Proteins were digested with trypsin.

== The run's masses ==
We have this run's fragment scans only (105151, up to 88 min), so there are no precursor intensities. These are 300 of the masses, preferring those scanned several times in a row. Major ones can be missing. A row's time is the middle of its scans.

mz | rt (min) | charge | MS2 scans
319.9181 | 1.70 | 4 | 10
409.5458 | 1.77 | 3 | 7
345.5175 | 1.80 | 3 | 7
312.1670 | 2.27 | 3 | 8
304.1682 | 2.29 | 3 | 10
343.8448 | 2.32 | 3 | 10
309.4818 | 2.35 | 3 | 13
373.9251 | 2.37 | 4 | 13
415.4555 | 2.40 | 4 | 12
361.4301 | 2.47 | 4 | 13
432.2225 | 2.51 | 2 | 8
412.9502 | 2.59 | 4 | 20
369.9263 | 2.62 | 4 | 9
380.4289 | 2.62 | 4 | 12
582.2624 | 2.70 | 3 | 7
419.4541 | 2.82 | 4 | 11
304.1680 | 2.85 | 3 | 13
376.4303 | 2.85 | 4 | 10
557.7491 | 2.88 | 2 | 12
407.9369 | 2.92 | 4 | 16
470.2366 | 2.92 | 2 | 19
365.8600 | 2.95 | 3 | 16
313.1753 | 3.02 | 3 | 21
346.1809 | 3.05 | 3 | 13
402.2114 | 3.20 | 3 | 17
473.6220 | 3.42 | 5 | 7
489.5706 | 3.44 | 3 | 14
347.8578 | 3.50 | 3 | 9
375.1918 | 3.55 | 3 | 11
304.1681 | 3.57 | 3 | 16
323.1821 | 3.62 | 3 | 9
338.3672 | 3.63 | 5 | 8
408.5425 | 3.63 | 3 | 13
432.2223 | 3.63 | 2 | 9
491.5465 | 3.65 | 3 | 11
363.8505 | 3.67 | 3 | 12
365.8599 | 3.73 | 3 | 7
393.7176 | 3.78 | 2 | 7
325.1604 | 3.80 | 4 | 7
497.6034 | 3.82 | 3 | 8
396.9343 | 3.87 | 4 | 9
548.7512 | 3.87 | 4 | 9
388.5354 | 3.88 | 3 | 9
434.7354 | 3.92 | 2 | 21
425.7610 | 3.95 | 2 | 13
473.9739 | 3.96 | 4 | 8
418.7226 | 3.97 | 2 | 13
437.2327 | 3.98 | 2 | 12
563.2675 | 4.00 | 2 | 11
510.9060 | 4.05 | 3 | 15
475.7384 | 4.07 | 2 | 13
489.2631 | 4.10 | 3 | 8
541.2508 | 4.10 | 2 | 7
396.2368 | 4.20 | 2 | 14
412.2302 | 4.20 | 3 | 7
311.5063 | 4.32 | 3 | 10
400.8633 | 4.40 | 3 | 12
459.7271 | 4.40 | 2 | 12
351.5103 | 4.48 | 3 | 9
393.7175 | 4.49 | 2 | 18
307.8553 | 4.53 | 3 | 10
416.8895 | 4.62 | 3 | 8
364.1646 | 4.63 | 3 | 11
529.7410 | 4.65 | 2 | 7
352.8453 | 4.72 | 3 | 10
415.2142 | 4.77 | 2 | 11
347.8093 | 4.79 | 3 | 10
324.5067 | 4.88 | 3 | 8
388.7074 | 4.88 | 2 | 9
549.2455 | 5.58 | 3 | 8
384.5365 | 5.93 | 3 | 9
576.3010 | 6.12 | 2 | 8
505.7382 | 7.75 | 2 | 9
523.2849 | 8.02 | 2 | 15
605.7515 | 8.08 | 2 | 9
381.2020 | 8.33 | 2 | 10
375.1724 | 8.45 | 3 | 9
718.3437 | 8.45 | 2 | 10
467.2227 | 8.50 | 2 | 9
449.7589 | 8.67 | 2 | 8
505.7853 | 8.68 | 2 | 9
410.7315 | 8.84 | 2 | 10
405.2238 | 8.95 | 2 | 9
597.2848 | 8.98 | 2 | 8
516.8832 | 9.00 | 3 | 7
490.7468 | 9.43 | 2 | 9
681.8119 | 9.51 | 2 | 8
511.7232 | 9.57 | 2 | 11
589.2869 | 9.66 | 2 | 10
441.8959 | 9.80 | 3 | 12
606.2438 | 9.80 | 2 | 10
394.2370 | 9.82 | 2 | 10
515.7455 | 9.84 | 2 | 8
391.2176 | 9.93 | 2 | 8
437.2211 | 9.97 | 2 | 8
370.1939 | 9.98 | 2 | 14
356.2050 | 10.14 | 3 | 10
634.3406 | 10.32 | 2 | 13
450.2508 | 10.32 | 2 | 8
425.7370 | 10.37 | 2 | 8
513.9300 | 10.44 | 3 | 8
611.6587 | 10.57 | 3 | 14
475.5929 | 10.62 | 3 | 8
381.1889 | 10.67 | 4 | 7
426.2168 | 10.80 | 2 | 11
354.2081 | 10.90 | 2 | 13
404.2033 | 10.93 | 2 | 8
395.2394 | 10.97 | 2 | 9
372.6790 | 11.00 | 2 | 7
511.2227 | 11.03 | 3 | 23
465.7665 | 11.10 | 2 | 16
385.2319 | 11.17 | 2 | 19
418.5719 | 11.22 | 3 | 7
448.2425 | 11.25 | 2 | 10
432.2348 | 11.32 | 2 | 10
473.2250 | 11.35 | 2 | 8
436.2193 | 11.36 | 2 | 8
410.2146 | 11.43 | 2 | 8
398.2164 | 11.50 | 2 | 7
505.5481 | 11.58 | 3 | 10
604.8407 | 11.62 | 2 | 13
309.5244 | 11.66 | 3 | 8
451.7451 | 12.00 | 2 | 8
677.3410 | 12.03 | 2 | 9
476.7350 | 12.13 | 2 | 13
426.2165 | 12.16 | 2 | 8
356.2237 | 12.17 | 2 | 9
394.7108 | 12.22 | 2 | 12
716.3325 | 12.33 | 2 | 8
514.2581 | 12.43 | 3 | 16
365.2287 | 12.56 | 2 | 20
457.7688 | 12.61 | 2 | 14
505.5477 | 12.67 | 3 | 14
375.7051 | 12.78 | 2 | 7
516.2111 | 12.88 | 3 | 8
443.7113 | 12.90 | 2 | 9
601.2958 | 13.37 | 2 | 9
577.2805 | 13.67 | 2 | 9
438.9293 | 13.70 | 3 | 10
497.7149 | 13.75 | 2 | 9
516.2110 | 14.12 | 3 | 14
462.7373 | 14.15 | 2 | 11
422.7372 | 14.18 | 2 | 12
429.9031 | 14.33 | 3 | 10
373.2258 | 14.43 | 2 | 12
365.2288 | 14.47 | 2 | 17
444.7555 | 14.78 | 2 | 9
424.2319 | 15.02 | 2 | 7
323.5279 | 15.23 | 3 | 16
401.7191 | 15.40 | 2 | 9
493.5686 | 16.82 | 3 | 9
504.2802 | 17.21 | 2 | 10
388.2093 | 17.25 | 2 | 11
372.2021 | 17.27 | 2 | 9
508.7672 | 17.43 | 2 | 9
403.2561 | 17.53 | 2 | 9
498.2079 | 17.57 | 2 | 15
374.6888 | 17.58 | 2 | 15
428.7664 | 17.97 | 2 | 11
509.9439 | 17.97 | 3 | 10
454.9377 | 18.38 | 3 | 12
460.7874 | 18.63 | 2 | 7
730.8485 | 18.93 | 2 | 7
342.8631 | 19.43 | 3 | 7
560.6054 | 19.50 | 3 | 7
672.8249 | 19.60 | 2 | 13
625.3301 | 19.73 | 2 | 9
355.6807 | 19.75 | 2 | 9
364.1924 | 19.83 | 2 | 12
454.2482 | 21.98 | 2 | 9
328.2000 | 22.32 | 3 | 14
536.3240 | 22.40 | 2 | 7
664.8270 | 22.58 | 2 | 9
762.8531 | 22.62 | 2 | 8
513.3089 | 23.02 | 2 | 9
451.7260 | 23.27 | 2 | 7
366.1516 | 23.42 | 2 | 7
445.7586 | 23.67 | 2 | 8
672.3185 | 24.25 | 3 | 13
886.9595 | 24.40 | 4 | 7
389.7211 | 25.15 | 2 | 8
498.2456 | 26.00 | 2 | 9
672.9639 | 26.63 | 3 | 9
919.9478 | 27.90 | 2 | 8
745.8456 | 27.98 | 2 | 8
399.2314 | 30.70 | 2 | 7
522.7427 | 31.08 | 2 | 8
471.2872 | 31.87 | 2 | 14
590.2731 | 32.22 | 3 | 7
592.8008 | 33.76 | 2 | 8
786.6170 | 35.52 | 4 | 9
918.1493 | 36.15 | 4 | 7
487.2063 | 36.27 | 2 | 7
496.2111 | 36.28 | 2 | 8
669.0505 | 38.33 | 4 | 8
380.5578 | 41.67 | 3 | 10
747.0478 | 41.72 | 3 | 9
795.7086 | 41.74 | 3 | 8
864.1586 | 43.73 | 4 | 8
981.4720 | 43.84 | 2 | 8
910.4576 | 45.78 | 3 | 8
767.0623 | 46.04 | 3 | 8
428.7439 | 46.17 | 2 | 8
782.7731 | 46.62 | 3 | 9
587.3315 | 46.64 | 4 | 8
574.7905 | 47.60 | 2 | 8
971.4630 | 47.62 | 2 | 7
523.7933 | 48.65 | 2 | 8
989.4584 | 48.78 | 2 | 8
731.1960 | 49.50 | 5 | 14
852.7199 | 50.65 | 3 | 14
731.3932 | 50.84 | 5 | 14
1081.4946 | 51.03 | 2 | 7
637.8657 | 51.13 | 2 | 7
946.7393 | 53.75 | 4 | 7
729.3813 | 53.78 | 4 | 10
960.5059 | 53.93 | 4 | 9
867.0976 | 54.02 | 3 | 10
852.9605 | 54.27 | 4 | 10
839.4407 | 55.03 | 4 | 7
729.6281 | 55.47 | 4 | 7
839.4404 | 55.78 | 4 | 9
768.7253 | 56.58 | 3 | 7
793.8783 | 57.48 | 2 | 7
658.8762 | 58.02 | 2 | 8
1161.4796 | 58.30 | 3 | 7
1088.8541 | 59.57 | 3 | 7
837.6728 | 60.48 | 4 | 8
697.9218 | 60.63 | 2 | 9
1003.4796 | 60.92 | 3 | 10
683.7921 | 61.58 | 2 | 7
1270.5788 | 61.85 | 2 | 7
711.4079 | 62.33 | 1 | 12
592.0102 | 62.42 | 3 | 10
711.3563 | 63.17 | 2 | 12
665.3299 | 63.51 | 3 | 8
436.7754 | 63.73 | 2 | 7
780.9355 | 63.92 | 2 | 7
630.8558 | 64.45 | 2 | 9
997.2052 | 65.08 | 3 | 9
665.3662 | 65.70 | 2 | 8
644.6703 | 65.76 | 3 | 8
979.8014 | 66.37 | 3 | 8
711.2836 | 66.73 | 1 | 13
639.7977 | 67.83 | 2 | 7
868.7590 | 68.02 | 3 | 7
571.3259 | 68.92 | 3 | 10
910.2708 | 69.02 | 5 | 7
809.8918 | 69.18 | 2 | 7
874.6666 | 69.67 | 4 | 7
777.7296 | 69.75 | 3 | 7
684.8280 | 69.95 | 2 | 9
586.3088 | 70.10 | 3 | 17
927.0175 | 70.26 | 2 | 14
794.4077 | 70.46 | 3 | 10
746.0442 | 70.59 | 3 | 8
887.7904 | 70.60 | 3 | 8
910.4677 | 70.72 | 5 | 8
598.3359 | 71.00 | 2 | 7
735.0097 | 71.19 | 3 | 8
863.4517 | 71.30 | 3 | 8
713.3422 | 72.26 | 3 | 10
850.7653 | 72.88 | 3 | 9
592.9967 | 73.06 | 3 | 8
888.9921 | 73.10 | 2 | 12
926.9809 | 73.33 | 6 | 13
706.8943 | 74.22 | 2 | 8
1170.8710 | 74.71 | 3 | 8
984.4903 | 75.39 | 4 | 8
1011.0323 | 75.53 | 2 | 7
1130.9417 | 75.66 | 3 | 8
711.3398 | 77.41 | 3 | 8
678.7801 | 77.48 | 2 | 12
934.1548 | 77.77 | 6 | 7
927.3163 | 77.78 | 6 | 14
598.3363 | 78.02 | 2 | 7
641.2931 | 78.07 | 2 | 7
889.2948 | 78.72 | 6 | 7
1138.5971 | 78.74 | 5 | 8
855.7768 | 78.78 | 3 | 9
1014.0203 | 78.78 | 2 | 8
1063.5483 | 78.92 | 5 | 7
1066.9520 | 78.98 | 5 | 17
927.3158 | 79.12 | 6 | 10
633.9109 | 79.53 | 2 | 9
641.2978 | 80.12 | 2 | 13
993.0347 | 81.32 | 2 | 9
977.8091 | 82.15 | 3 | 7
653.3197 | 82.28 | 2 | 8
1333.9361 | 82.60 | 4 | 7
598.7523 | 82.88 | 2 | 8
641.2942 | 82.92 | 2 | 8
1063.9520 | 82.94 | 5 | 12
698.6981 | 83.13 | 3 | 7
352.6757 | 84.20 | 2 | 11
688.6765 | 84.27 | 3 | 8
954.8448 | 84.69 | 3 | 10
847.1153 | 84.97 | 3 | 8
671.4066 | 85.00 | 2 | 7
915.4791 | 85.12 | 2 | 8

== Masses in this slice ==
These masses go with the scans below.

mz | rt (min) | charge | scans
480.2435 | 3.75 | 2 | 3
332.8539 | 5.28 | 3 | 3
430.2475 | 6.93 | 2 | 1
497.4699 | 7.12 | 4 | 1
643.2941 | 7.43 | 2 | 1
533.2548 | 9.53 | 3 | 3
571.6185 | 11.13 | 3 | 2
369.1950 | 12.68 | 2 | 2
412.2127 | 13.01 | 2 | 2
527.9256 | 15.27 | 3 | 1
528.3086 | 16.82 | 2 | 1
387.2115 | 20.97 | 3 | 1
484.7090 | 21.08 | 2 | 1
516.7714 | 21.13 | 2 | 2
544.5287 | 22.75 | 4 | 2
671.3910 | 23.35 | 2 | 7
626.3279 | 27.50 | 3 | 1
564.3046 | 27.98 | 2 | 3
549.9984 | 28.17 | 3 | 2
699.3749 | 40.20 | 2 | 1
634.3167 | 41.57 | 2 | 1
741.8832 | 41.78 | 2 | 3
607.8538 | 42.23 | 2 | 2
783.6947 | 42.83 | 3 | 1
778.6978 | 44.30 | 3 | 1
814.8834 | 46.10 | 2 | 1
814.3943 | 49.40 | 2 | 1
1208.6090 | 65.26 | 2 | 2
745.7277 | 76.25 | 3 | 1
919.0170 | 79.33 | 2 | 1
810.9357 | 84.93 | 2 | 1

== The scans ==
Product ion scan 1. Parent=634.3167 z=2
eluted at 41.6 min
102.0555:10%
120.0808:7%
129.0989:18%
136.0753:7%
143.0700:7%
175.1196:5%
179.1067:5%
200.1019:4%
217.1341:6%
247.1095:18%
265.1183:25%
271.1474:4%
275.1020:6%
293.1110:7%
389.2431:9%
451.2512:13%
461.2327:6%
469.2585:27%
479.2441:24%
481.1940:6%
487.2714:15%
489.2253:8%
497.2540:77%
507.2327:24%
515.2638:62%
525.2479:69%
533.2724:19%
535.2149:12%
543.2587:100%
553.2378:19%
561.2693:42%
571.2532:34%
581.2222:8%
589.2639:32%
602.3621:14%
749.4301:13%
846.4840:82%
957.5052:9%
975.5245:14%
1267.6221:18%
Peak identities: 175.1196: y1+, 602.3621: y5+, 749.4301: y6+, 846.4840: y7+, 975.5245: y8+, 293.1110: b2+, 275.1020: b2-H2O+, 102.0555: a1+, 265.1183: a2+, 120.0808: immonium F, 136.0753: immonium Y
Likeliest peptide: EYEPFNVTLR (99%)

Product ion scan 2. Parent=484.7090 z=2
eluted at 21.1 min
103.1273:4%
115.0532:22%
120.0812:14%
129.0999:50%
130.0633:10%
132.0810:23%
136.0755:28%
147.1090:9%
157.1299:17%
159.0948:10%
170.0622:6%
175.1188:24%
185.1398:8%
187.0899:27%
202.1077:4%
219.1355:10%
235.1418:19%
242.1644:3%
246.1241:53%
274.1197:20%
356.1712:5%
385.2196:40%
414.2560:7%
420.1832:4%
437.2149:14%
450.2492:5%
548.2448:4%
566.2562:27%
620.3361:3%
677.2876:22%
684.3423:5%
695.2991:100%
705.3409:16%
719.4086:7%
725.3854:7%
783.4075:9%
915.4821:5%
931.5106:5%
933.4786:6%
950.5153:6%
Peak identities: 175.1188: y1+, 437.2149: y3+, 566.2562: y4+, 695.2991: y5+, 274.1197: b2+, 420.1832: y3-NH3+, 548.2448: y4-H2O+, 677.2876: y5-H2O+, 246.1241: a2+, 120.0812: immonium F
Likeliest peptide: SWEEFDR (70%); else none of these (30%)

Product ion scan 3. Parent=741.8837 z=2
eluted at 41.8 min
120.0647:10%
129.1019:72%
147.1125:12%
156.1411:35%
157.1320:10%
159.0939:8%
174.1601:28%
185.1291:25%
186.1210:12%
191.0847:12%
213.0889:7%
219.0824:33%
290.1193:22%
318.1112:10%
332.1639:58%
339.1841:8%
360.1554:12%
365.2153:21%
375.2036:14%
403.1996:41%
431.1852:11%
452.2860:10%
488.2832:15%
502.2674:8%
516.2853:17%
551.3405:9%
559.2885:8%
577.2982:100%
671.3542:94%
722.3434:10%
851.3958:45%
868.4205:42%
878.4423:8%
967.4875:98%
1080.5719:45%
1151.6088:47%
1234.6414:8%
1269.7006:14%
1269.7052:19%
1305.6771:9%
Peak identities: 147.1125: y1+, 365.2153: y3+, 577.2982: y5+, 868.4205: y7+, 967.4875: y8+, 1080.5719: y9+, 1151.6088: y10+, 185.1291: b2+, 332.1639: b3+, 403.1996: b4+, 516.2853: b5+, 129.1019: y1-H2O+, 559.2885: y5-H2O+, 722.3434: y6-H2O+, 851.3958: y7-NH3+, 1234.6414: y11-CH4SO+, 1305.6771: y12-CH4SO+, 452.2860: b5-CH4SO+, 157.1320: a2+, 375.2036: a4+, 213.0889: internal PD, 290.1193: internal AM[Oxidation]A, 360.1554: internal PDF
Likeliest peptide: LAM[Oxidation]ALVQYPDFAK (99%)

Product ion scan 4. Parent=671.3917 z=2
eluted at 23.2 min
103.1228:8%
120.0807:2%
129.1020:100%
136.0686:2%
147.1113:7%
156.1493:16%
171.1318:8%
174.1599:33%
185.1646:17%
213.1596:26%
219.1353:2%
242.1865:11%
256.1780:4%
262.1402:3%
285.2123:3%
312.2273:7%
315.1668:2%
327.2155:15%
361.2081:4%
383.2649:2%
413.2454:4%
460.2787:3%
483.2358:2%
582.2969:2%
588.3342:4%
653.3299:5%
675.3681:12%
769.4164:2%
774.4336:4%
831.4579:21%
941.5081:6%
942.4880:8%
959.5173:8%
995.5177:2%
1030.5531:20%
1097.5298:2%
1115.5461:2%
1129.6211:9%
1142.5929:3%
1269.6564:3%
Peak identities: 147.1113: y1+, 262.1402: y2+, 361.2081: y3+, 460.2787: y4+, 588.3342: y6+, 675.3681: y7+, 774.4336: y8+, 831.4579: y9+, 959.5173: y10+, 1030.5531: y11+, 1129.6211: y12+, 213.1596: b2+, 312.2273: b3+, 383.2649: b4+, 129.1020: y1-H2O+, 941.5081: y10-H2O+, 942.4880: y10-NH3+, 185.1646: a2+, 315.1668: internal VSGA
Likeliest peptide: VLVAQGVSGAVVDK (99%)

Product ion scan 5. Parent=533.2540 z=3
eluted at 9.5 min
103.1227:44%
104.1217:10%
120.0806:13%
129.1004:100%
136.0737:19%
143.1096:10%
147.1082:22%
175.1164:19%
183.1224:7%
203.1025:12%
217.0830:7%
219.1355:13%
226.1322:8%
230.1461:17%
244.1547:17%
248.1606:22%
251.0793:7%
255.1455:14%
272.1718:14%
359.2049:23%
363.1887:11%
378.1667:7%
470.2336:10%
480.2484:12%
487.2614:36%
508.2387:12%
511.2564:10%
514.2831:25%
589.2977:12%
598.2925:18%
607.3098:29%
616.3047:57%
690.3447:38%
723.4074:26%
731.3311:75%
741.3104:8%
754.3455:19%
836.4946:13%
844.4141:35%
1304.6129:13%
Peak identities: 175.1164: y1+, 272.1718: y2+, 359.2049: y3+, 487.2614: y4+, 616.3047: y5+, 731.3311: y6+, 844.4141: y7+, 230.1461: b2+, 508.2387: b4+, 607.3098: b5+, 754.3455: b6+, 255.1455: y2-NH3+, 470.2336: y4-NH3+, 598.2925: y5-H2O+, 1304.6129: y11-CH4SO+, 589.2977: b5-H2O+, 690.3447: b6-CH4SO+, 480.2484: a4+, 378.1667: internal YDV, 136.0737: immonium Y
Likeliest peptide: TKYDVM[Oxidation]IDEQSPR (99%)

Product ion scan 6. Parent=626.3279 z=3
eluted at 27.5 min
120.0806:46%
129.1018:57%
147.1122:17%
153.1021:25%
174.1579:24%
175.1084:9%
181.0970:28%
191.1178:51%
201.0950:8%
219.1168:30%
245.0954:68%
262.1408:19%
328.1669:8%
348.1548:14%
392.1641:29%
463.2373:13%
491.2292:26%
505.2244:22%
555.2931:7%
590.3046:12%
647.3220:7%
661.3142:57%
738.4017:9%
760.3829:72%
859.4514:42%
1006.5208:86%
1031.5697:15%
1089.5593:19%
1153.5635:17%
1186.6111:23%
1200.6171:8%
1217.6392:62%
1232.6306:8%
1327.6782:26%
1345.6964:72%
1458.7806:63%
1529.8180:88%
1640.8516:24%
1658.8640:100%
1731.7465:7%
Peak identities: 1031.5697: y8+, 1217.6392: y10+, 1345.6964: y11+, 1458.7806: y12+, 1529.8180: y13+, 1658.8640: y14+, 348.1548: b3+, 738.4017: y6-NH3+, 1200.6171: y10-NH3+, 1327.6782: y11-H2O+, 1640.8516: y14-H2O+, 191.1178: a2+, 120.0806: immonium F
Likeliest peptide: AFEALQGEYINNRPVR (90%)

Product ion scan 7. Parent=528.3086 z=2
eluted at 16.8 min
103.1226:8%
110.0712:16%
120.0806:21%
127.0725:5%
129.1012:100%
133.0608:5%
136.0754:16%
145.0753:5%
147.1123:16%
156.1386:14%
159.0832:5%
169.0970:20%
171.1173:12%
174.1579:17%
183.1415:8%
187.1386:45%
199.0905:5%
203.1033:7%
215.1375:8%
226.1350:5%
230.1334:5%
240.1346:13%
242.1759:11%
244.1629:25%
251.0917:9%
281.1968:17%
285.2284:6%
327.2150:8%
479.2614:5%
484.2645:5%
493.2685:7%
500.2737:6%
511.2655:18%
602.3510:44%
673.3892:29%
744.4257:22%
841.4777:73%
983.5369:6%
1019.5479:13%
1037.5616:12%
Peak identities: 147.1123: y1+, 602.3510: y6+, 673.3892: y7+, 744.4257: y8+, 841.4777: y9+, 215.1375: b2+, 129.1012: y1-H2O+, 240.1346: internal PAA
Likeliest peptide: TLPAAPGSLTK (99%)

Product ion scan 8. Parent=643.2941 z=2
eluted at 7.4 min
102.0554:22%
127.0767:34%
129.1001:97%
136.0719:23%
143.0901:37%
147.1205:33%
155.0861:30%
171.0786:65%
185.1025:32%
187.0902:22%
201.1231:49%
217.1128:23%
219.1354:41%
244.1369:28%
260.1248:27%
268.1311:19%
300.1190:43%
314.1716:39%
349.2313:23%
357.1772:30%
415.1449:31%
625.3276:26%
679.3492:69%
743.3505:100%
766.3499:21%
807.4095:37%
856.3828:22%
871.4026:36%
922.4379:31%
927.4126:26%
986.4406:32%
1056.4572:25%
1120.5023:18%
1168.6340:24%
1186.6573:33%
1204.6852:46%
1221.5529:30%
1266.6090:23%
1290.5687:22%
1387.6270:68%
Peak identities: 856.3828: y7+, 927.4126: y8+, 1056.4572: y9+, 244.1369: y2-H2O+, 201.1231: a2+, 102.0554: immonium E
Likeliest peptide: DIEASQDYTSR as its M+1 isotope (60%); else none of these (40%)

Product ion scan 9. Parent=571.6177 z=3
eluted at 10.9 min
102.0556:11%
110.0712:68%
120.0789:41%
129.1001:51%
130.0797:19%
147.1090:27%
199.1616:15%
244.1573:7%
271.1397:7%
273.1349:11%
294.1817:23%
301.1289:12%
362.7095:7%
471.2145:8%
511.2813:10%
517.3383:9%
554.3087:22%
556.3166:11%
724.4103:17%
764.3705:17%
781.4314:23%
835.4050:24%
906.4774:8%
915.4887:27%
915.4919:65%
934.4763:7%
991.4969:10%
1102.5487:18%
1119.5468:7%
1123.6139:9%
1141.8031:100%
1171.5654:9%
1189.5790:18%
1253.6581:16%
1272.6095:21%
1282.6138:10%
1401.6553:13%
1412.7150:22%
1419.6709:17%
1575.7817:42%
Peak identities: 294.1817: y2+, 1412.7150: y12+, 1575.7817: y13+, 301.1289: b2+, 1102.5487: b9+, 1189.5790: b10+, 1419.6709: b12+, 471.2145: y8-H2O++, 1171.5654: b10-H2O+, 1272.6095: b11-H2O+, 1401.6553: b12-H2O+, 273.1349: a2+, 102.0556: immonium E, 110.0712: immonium H, 120.0789: immonium F
Likeliest peptide: HYVRPTFSNSTEFK (70%); else none of these (30%)

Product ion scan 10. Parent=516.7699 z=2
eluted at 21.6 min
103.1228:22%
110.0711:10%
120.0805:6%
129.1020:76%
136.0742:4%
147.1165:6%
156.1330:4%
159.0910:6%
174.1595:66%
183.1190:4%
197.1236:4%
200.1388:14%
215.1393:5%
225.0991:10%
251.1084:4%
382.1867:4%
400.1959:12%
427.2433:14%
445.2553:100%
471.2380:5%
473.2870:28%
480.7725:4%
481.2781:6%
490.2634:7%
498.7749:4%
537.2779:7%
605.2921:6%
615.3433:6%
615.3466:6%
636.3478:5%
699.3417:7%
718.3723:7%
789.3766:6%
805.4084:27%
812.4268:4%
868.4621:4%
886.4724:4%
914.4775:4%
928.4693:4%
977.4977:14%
Peak identities: 490.2634: y4+, 605.2921: y5+, 718.3723: y6+, 805.4084: y7+, 200.1388: a2+
Likeliest peptide: NLSLDVSER (85%); else none of these (15%)

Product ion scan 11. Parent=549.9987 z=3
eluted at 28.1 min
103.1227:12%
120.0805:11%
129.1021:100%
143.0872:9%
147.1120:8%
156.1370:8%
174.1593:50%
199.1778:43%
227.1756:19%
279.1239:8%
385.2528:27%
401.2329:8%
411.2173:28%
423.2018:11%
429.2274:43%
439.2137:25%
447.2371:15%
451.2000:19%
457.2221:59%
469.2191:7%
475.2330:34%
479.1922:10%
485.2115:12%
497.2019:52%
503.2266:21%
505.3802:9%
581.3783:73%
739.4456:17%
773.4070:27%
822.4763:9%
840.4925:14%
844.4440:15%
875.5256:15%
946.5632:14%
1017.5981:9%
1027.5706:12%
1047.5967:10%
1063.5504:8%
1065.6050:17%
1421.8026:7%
Peak identities: 385.2528: y3+, 581.3783: y5+, 739.4456: y7+, 840.4925: y8+, 1065.6050: y10+, 1421.8026: y13+, 227.1756: b2+, 822.4763: y8-H2O+, 1047.5967: y10-H2O+, 199.1778: a2+
Likeliest peptide: IIIKDPQTGTPVPIR (45%); else IIIKDPQTGTPVPLR (45%)
The I/L forms fit the peaks equally well.

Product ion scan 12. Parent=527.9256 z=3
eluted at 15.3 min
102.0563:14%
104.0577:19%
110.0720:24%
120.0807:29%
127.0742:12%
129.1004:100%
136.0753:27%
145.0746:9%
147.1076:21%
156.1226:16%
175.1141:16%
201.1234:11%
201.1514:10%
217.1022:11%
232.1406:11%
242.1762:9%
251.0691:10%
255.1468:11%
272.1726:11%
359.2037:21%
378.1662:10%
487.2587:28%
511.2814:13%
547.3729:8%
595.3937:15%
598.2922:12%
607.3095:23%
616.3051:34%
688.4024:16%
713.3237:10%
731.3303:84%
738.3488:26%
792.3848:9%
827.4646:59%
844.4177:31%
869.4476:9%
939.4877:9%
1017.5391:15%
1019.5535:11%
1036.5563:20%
Against scan 5, the neutral mass is about 15.99 Da lighter. Recurring here: scan 5's b5+, y2+, y3+, y4+, y5+, y6+ and y7+. Moved by the same mass: scan 5's b6+ to 738.3488.
Peak identities: 272.1726: y2+, 359.2037: y3+, 487.2587: y4+, 616.3051: y5+, 731.3303: y6+, 844.4177: y7+, 607.3095: b5+, 738.3488: b6+, 255.1468: y2-NH3+, 598.2922: y5-H2O+, 713.3237: y6-H2O+, 378.1662: internal YDV, 102.0563: immonium E, 136.0753: immonium Y
Likeliest peptide: TKYDVMIDEQSPR (99%)

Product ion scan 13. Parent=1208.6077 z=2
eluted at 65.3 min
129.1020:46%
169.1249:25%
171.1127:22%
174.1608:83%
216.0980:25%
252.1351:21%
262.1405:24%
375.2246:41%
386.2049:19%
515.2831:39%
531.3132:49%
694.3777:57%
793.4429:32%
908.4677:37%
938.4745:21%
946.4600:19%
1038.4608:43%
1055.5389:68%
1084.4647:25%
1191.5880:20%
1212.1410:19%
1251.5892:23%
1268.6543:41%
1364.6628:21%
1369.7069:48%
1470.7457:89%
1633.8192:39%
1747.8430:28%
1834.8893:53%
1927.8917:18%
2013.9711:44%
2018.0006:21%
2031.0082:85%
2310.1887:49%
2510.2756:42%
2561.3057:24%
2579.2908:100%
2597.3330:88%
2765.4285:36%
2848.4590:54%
Peak identities: 262.1405: y2+, 375.2246: y3+, 531.3132: y5+, 694.3777: y6+, 793.4429: y7+, 908.4677: y8+, 1055.5389: y9+, 1268.6543: y11+, 1369.7069: y12+, 1470.7457: y13+, 1633.8192: y14+, 1747.8430: y15+, 1834.8893: y16+, 2031.0082: y18+, 171.1127: b2+, 386.2049: b4+, 946.4600: b9+, 129.1020: y1-H2O+, 2013.9711: y18-NH3+, 216.0980: internal TN
Likeliest peptide: AVTNPVSNYTTNVFDVYGVIDK (99%)

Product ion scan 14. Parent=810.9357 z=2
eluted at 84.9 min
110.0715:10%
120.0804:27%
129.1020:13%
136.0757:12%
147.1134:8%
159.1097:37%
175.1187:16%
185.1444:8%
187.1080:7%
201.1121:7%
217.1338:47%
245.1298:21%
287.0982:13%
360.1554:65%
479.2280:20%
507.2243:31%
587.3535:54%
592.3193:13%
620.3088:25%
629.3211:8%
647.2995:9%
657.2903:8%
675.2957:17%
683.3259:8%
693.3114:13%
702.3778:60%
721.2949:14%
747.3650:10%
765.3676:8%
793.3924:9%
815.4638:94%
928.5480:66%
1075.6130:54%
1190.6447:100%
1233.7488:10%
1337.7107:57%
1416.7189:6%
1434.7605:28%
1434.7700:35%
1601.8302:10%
Peak identities: 175.1187: y1+, 587.3535: y5+, 702.3778: y6+, 815.4638: y7+, 928.5480: y8+, 1075.6130: y9+, 1190.6447: y10+, 1337.7107: y11+, 1434.7605: y12+, 187.1080: b2+, 159.1097: a2+, 217.1338: internal PF-CO, 245.1298: internal PF, 360.1554: internal PFD, 507.2243: internal PFDF, 620.3088: internal PFDFL, 120.0804: immonium F
Likeliest peptide: SVPFDFLIDGELLR (99%)

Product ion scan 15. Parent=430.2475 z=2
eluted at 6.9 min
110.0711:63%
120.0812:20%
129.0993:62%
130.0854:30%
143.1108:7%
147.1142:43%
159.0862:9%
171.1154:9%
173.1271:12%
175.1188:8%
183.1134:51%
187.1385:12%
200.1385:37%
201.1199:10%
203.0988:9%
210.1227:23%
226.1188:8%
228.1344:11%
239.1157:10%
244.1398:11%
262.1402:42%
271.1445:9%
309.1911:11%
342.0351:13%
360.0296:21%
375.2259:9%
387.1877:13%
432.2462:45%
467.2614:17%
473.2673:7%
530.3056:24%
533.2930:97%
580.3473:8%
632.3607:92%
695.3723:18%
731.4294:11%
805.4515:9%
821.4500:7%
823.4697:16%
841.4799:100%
Peak identities: 147.1142: y1+, 262.1402: y2+, 375.2259: y3+, 432.2462: y4+, 533.2930: y5+, 632.3607: y6+, 731.4294: y7+, 228.1344: b2+, 130.0854: y1-NH3+, 210.1227: b2-H2O+, 309.1911: b3-H2O+, 467.2614: b5-H2O+, 580.3473: b6-H2O+, 695.3723: b7-H2O+, 200.1385: a2+, 387.1877: internal TGLD
Likeliest peptide: QVVTGLDK (99%)

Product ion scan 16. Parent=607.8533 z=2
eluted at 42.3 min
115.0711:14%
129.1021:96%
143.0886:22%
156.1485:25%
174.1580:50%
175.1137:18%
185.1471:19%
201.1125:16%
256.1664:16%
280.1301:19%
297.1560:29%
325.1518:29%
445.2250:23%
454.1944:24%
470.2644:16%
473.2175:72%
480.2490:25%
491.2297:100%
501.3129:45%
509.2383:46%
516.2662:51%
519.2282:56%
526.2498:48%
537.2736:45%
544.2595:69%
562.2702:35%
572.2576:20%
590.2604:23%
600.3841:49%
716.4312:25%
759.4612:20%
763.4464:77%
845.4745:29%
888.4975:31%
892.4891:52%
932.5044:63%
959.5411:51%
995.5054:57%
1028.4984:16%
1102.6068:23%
Peak identities: 759.4612: y7+, 888.4975: y8+, 959.5411: y9+, 256.1664: b3+, 129.1021: y1-H2O+
Likeliest peptide: AAIAEADILLSK (90%)

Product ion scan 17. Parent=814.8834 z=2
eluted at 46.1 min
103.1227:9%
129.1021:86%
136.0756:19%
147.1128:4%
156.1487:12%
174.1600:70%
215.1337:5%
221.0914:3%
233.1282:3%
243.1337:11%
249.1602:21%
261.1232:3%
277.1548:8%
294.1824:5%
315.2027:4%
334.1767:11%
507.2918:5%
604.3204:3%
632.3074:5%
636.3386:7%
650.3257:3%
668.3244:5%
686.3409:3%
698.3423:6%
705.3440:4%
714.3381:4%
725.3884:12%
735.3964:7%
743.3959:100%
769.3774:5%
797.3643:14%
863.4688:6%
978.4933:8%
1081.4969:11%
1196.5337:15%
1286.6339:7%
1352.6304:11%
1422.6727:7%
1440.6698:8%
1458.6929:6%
Peak identities: 147.1128: y1+, 294.1824: y2+, 507.2918: y4+, 636.3386: y5+, 735.3964: y6+, 863.4688: y7+, 978.4933: y8+, 1081.4969: y9+, 1196.5337: y10+, 1352.6304: y12+, 277.1548: b2+, 334.1767: b3+, 129.1021: y1-H2O+, 249.1602: a2+, 136.0756: immonium Y
Likeliest peptide: LYGVDCN[Deamidated]QVENVFK (98%)

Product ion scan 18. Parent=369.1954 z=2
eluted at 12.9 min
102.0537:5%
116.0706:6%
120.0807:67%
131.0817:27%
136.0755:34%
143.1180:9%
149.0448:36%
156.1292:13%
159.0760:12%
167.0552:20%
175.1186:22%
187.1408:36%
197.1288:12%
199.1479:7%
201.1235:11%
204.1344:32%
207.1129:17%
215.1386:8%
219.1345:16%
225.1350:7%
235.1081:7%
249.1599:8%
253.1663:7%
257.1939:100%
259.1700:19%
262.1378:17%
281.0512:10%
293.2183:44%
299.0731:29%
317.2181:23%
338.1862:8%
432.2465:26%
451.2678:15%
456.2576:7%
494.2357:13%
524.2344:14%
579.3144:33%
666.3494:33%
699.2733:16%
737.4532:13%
Peak identities: 204.1344: y2+, 317.2181: y3+, 432.2465: y4+, 579.3144: y5+, 666.3494: y6+, 159.0760: b2+, 131.0817: a2+, 120.0807: immonium F
Likeliest peptide: ASFDLGK (98%)

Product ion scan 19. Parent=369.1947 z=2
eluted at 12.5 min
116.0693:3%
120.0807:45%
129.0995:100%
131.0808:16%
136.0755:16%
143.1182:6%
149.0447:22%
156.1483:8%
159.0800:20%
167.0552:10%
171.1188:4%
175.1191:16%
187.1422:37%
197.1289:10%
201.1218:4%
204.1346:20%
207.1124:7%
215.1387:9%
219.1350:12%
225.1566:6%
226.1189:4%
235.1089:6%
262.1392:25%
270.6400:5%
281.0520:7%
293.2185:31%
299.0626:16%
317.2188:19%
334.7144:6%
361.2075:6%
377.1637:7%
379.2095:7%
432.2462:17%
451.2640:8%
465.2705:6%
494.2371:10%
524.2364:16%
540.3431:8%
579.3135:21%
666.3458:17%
Same precursor as scan 18 and at about the same time. Shared peaks include scan 18's y2+, y3+, y4+, y5+ and y6+.
Peak identities: 204.1346: y2+, 317.2188: y3+, 432.2462: y4+, 579.3135: y5+, 666.3458: y6+, 131.0808: a2+, 120.0807: immonium F
Likeliest peptide: ASFDLGK (99%)

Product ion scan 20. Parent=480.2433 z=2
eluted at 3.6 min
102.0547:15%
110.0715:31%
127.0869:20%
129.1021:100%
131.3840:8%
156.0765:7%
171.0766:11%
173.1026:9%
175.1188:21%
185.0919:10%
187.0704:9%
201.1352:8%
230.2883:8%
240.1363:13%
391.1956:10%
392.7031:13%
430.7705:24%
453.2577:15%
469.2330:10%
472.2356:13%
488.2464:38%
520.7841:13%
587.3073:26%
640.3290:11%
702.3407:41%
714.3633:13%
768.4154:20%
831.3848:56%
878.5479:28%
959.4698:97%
Peak identities: 175.1188: y1+, 391.1956: y3+, 488.2464: y4+, 702.3407: y6+, 831.3848: y7+, 472.2356: b4+, 240.1363: b2-H2O+, 102.0547: immonium E
Likeliest peptide: KEDVPSER (99%)

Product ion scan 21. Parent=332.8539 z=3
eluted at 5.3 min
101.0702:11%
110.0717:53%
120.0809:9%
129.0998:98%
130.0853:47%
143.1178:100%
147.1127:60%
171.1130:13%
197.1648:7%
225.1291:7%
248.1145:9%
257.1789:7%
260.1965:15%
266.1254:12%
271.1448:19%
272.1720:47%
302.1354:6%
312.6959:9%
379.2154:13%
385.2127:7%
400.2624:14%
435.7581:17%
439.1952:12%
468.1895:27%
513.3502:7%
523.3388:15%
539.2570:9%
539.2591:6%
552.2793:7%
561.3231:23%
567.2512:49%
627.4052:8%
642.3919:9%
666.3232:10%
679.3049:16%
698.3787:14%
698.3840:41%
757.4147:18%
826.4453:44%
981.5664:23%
Peak identities: 147.1127: y1+, 260.1965: y2+, 561.3231: y5+, 698.3840: y6+, 385.2127: y7++, 826.4453: y8+, 171.1130: b2+, 130.0853: y1-NH3+, 143.1178: a2+, 266.1254: internal GAH, 302.1354: internal SDV, 439.1952: internal HSDV, 110.0717: immonium H
Likeliest peptide: AVGAHSDVIK (99%)

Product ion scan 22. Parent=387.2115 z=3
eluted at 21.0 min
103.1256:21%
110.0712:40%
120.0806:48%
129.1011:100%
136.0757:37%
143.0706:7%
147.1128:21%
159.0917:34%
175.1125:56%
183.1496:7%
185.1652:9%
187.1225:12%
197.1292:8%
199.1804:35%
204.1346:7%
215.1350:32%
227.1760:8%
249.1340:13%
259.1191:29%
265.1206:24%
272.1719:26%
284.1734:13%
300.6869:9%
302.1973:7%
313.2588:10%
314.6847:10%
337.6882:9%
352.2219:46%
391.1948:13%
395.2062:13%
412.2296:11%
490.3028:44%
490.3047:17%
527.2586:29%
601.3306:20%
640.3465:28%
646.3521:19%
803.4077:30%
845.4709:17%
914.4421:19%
Peak identities: 147.1128: y1+, 284.1734: y2+, 412.2296: y3+, 527.2586: y4+, 640.3465: y5+, 803.4077: y6+, 227.1760: b2+, 129.1011: y1-H2O+, 395.2062: y3-NH3+, 914.4421: y7-H2O+, 199.1804: a2+, 110.0712: immonium H, 136.0757: immonium Y
Likeliest peptide: LLEYLDQHK as its M+1 isotope (99%)

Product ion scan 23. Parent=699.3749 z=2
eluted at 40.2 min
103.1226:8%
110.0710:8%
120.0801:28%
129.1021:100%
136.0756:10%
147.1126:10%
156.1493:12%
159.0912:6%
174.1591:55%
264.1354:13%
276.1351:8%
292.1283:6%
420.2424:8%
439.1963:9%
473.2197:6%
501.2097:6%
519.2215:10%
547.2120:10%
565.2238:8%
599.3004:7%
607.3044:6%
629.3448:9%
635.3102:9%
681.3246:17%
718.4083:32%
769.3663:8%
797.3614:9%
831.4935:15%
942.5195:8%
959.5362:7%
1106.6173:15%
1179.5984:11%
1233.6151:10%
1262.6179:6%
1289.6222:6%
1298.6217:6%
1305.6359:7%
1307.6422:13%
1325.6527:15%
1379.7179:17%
Peak identities: 147.1126: y1+, 420.2424: y4+, 718.4083: y8+, 831.4935: y9+, 1106.6173: y11+, 292.1283: b2+, 439.1963: b3+, 129.1021: y1-H2O+, 942.5195: y10-NH3+, 1233.6151: b12-H2O+, 264.1354: a2+, 120.0801: immonium F, 136.0756: immonium Y
Likeliest peptide: QYFQIGGAISSVK (99%)

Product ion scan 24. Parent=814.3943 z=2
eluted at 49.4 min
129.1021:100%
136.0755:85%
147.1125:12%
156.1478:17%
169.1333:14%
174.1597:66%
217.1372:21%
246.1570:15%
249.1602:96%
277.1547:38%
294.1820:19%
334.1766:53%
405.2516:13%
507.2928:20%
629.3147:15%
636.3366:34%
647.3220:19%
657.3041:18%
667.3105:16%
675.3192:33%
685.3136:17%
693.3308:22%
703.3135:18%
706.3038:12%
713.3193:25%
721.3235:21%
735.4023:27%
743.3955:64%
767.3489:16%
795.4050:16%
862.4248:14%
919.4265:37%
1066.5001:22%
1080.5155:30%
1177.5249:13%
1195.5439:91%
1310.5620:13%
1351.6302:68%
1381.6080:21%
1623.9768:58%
Against scan 17, this peptide measures about 0.98 Da lighter. The peaks in common include scan 17's b2+, b3+, y1+, y2+, y4+, y5+ and y6+. Moved by the same mass: that scan's y9+ to 1080.5155, y10+ to 1195.5439, y12+ to 1351.6302.
Peak identities: 147.1125: y1+, 294.1820: y2+, 507.2928: y4+, 636.3366: y5+, 735.4023: y6+, 1080.5155: y9+, 1195.5439: y10+, 1351.6302: y12+, 277.1547: b2+, 334.1766: b3+, 129.1021: y1-H2O+, 1177.5249: y10-H2O+, 667.3105: y12-H2O++, 249.1602: a2+, 136.0755: immonium Y
Likeliest peptide: LYGVDCNQVENVFK (99%)

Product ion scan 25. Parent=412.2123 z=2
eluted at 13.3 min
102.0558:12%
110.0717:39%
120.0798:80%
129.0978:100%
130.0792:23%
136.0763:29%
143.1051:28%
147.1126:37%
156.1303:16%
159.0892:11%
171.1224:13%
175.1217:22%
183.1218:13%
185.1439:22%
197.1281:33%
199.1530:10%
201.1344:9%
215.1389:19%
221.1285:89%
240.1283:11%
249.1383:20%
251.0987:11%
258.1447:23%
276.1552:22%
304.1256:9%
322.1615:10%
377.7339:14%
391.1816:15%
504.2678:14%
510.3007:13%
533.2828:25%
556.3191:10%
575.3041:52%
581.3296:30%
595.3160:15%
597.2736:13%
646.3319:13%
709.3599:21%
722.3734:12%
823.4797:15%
Peak identities: 147.1126: y1+, 276.1552: y2+, 391.1816: y3+, 504.2678: y4+, 575.3041: y5+, 722.3734: y6+, 258.1447: y2-H2O+, 221.1285: a2+, 102.0558: immonium E, 120.0798: immonium F
Likeliest peptide: TFALDEK (99%)

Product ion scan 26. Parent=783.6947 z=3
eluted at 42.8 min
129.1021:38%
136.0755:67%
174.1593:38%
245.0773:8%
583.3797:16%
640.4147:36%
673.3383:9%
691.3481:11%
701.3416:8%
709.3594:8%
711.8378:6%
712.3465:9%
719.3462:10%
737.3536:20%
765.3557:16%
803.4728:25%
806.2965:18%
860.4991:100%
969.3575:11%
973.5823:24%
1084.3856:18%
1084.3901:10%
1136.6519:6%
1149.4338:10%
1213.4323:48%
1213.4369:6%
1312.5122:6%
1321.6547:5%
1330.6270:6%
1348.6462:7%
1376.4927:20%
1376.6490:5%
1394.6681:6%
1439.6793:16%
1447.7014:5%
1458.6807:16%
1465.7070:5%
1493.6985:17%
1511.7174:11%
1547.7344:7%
Peak identities: 640.4147: y6+, 803.4728: y7+, 860.4991: y8+, 973.5823: y9+, 1136.6519: y10+, 806.2965: b6+, 969.3575: b7+, 1084.3901: b8+, 1213.4323: b9+, 1376.4927: b10+, 1149.4338: b9-CH4SO+, 245.0773: internal ED, 136.0755: immonium Y
Likeliest peptide: M[Oxidation]REEDEYDEYIGYGPVLVR (90%)

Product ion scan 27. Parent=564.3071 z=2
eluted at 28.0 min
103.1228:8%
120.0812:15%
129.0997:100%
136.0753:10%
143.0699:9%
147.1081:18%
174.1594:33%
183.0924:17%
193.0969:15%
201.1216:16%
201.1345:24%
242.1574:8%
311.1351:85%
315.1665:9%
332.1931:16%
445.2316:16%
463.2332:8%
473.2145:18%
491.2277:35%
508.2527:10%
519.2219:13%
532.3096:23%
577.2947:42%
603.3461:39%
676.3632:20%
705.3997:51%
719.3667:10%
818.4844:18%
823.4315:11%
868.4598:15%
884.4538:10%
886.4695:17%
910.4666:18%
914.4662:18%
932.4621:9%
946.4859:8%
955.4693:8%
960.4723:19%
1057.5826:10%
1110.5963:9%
Peak identities: 332.1931: y3+, 532.3096: y5+, 603.3461: y6+, 311.1351: b3+, 910.4666: b9+, 201.1216: y2-NH3+, 315.1665: y3-NH3+
Likeliest peptide: QAQ[Ammonia-loss]LTASINAK (30%); else Q[Ammonia-loss]AQLTASINAK (30%); else none of these (40%)
Localization is not certain.

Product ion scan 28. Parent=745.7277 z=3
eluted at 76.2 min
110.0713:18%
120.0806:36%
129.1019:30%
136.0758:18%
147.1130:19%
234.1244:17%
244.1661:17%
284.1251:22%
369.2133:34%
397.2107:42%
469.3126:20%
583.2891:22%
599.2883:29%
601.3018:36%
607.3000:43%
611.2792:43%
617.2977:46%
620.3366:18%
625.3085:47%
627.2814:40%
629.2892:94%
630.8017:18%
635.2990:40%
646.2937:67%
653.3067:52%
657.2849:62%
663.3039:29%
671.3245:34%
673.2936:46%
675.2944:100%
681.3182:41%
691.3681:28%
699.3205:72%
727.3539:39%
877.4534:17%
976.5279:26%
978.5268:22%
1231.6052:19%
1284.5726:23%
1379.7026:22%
Peak identities: 147.1130: y1+, 244.1661: y2+, 620.3366: y5+, 978.5268: y9+, 976.5279: y19++, 284.1251: b3+, 397.2107: b4+, 129.1019: y1-H2O+, 369.2133: a4+, 120.0806: immonium F, 136.0758: immonium Y
Likeliest peptide: [Acetyl]-SGPIIGIAFGNTSSSIAYVNPK (90%)

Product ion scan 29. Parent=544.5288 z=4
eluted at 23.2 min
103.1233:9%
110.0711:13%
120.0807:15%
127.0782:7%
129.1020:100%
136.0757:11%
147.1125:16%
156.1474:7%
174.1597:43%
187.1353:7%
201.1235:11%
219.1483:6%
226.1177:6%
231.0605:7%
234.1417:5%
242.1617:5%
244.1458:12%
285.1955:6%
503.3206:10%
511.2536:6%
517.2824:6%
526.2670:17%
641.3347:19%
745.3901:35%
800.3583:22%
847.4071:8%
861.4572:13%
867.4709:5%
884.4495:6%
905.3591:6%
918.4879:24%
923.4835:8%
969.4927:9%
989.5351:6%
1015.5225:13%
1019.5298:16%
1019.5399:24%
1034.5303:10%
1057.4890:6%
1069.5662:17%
Peak identities: 147.1125: y1+, 234.1417: y2+, 503.3206: y5+, 861.4572: y8+, 918.4879: y9+, 1019.5399: y10+, 800.3583: b7+, 1057.4890: b10+, 129.1020: y1-H2O+, 219.1483: a2+, 110.0711: immonium H, 120.0807: immonium F
Likeliest peptide: VFTHEADLSGVTGDN[Deamidated]KLGVSK (85%); else none of these (15%)

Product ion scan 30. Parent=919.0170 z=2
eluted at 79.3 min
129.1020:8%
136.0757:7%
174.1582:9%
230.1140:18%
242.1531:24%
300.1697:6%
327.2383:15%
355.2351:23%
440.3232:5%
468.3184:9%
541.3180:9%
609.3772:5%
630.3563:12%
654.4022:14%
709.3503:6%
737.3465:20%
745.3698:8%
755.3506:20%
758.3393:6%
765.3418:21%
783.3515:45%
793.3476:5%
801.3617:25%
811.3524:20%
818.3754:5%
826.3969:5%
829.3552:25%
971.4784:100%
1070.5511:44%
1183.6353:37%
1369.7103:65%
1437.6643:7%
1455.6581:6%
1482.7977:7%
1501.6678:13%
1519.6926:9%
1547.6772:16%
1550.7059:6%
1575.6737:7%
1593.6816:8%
Peak identities: 630.3563: y5+, 971.4784: y8+, 1070.5511: y9+, 1183.6353: y10+, 1369.7103: y11+, 1482.7977: y12+, 242.1531: b3+, 355.2351: b4+, 468.3184: b5+, 654.4022: b6+, 327.2383: a4+, 440.3232: a5+, 300.1697: internal IW
Likeliest peptide: LGALIWLVPEDINEVR (99%)

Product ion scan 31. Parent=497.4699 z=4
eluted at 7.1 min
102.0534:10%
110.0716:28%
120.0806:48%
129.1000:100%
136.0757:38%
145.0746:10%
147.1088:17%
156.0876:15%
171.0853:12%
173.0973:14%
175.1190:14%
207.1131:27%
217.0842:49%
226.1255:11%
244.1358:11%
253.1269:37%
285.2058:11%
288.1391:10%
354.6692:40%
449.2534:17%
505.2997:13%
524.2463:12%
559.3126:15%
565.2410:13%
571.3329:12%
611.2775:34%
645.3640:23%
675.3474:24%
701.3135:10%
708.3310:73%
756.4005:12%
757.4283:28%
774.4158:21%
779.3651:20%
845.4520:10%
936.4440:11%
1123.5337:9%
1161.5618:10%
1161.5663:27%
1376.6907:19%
Peak identities: 1123.5337: y10+, 701.3135: y12++, 565.2410: b10++, 611.2775: y11-NH3++, 110.0716: immonium H, 136.0757: immonium Y
Likeliest peptide: DGLNDAYDHQAM[Oxidation]GVHAEK (50%); else none of these (50%)

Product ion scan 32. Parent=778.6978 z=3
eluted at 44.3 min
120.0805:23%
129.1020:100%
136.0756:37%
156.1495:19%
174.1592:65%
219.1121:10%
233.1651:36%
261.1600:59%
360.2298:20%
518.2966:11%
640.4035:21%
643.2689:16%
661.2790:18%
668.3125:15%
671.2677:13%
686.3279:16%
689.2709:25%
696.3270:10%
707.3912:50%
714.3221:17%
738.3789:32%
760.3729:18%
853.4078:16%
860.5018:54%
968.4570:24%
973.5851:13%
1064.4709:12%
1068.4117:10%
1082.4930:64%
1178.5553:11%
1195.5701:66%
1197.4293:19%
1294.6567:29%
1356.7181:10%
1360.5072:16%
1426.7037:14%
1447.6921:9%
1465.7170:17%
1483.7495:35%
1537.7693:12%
Peak identities: 640.4035: y6+, 860.5018: y8+, 973.5851: y9+, 1068.4117: b8+, 1197.4293: b9+, 1360.5072: b10+, 136.0756: immonium Y
Likeliest peptide: MREEDEYDEYIGYGPVLVR as its M+1 isotope (85%); else none of these (15%)

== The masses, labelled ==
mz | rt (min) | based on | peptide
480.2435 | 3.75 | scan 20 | KEDVPSER
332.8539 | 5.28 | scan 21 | AVGAHSDVIK
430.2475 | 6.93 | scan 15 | QVVTGLDK
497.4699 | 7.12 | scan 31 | DGLNDAYDHQAM[Oxidation]GVHAEK (only a guess)
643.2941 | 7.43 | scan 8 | DIEASQDYTSR as its M+1 isotope (uncertain)
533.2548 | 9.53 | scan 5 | TKYDVM[Oxidation]IDEQSPR
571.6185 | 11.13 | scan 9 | HYVRPTFSNSTEFK (uncertain)
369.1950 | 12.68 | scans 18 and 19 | ASFDLGK
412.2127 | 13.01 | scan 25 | TFALDEK
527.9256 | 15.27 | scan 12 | TKYDVMIDEQSPR
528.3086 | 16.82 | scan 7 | TLPAAPGSLTK
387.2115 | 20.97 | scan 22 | LLEYLDQHK as its M+1 isotope
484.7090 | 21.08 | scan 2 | SWEEFDR (uncertain)
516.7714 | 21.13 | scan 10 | NLSLDVSER
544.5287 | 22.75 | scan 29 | VFTHEADLSGVTGDN[Deamidated]KLGVSK
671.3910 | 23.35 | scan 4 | VLVAQGVSGAVVDK
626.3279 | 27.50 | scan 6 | AFEALQGEYINNRPVR
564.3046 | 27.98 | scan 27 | QAQ[Ammonia-loss]LTASINAK (only a guess)
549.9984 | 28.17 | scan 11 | IIIKDPQTGTPVPIR (I or L uncertain)
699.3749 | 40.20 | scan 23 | QYFQIGGAISSVK
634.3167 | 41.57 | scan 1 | EYEPFNVTLR
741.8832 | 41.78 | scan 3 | LAM[Oxidation]ALVQYPDFAK
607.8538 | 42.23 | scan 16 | AAIAEADILLSK
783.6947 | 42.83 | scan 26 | M[Oxidation]REEDEYDEYIGYGPVLVR
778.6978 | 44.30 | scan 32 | MREEDEYDEYIGYGPVLVR as its M+1 isotope
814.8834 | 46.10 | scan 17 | LYGVDCN[Deamidated]QVENVFK
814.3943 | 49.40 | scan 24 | LYGVDCNQVENVFK
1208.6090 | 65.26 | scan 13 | AVTNPVSNYTTNVFDVYGVIDK
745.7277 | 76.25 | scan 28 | [Acetyl]-SGPIIGIAFGNTSSSIAYVNPK
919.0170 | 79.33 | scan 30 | LGALIWLVPEDINEVR
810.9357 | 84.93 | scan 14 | SVPFDFLIDGELLR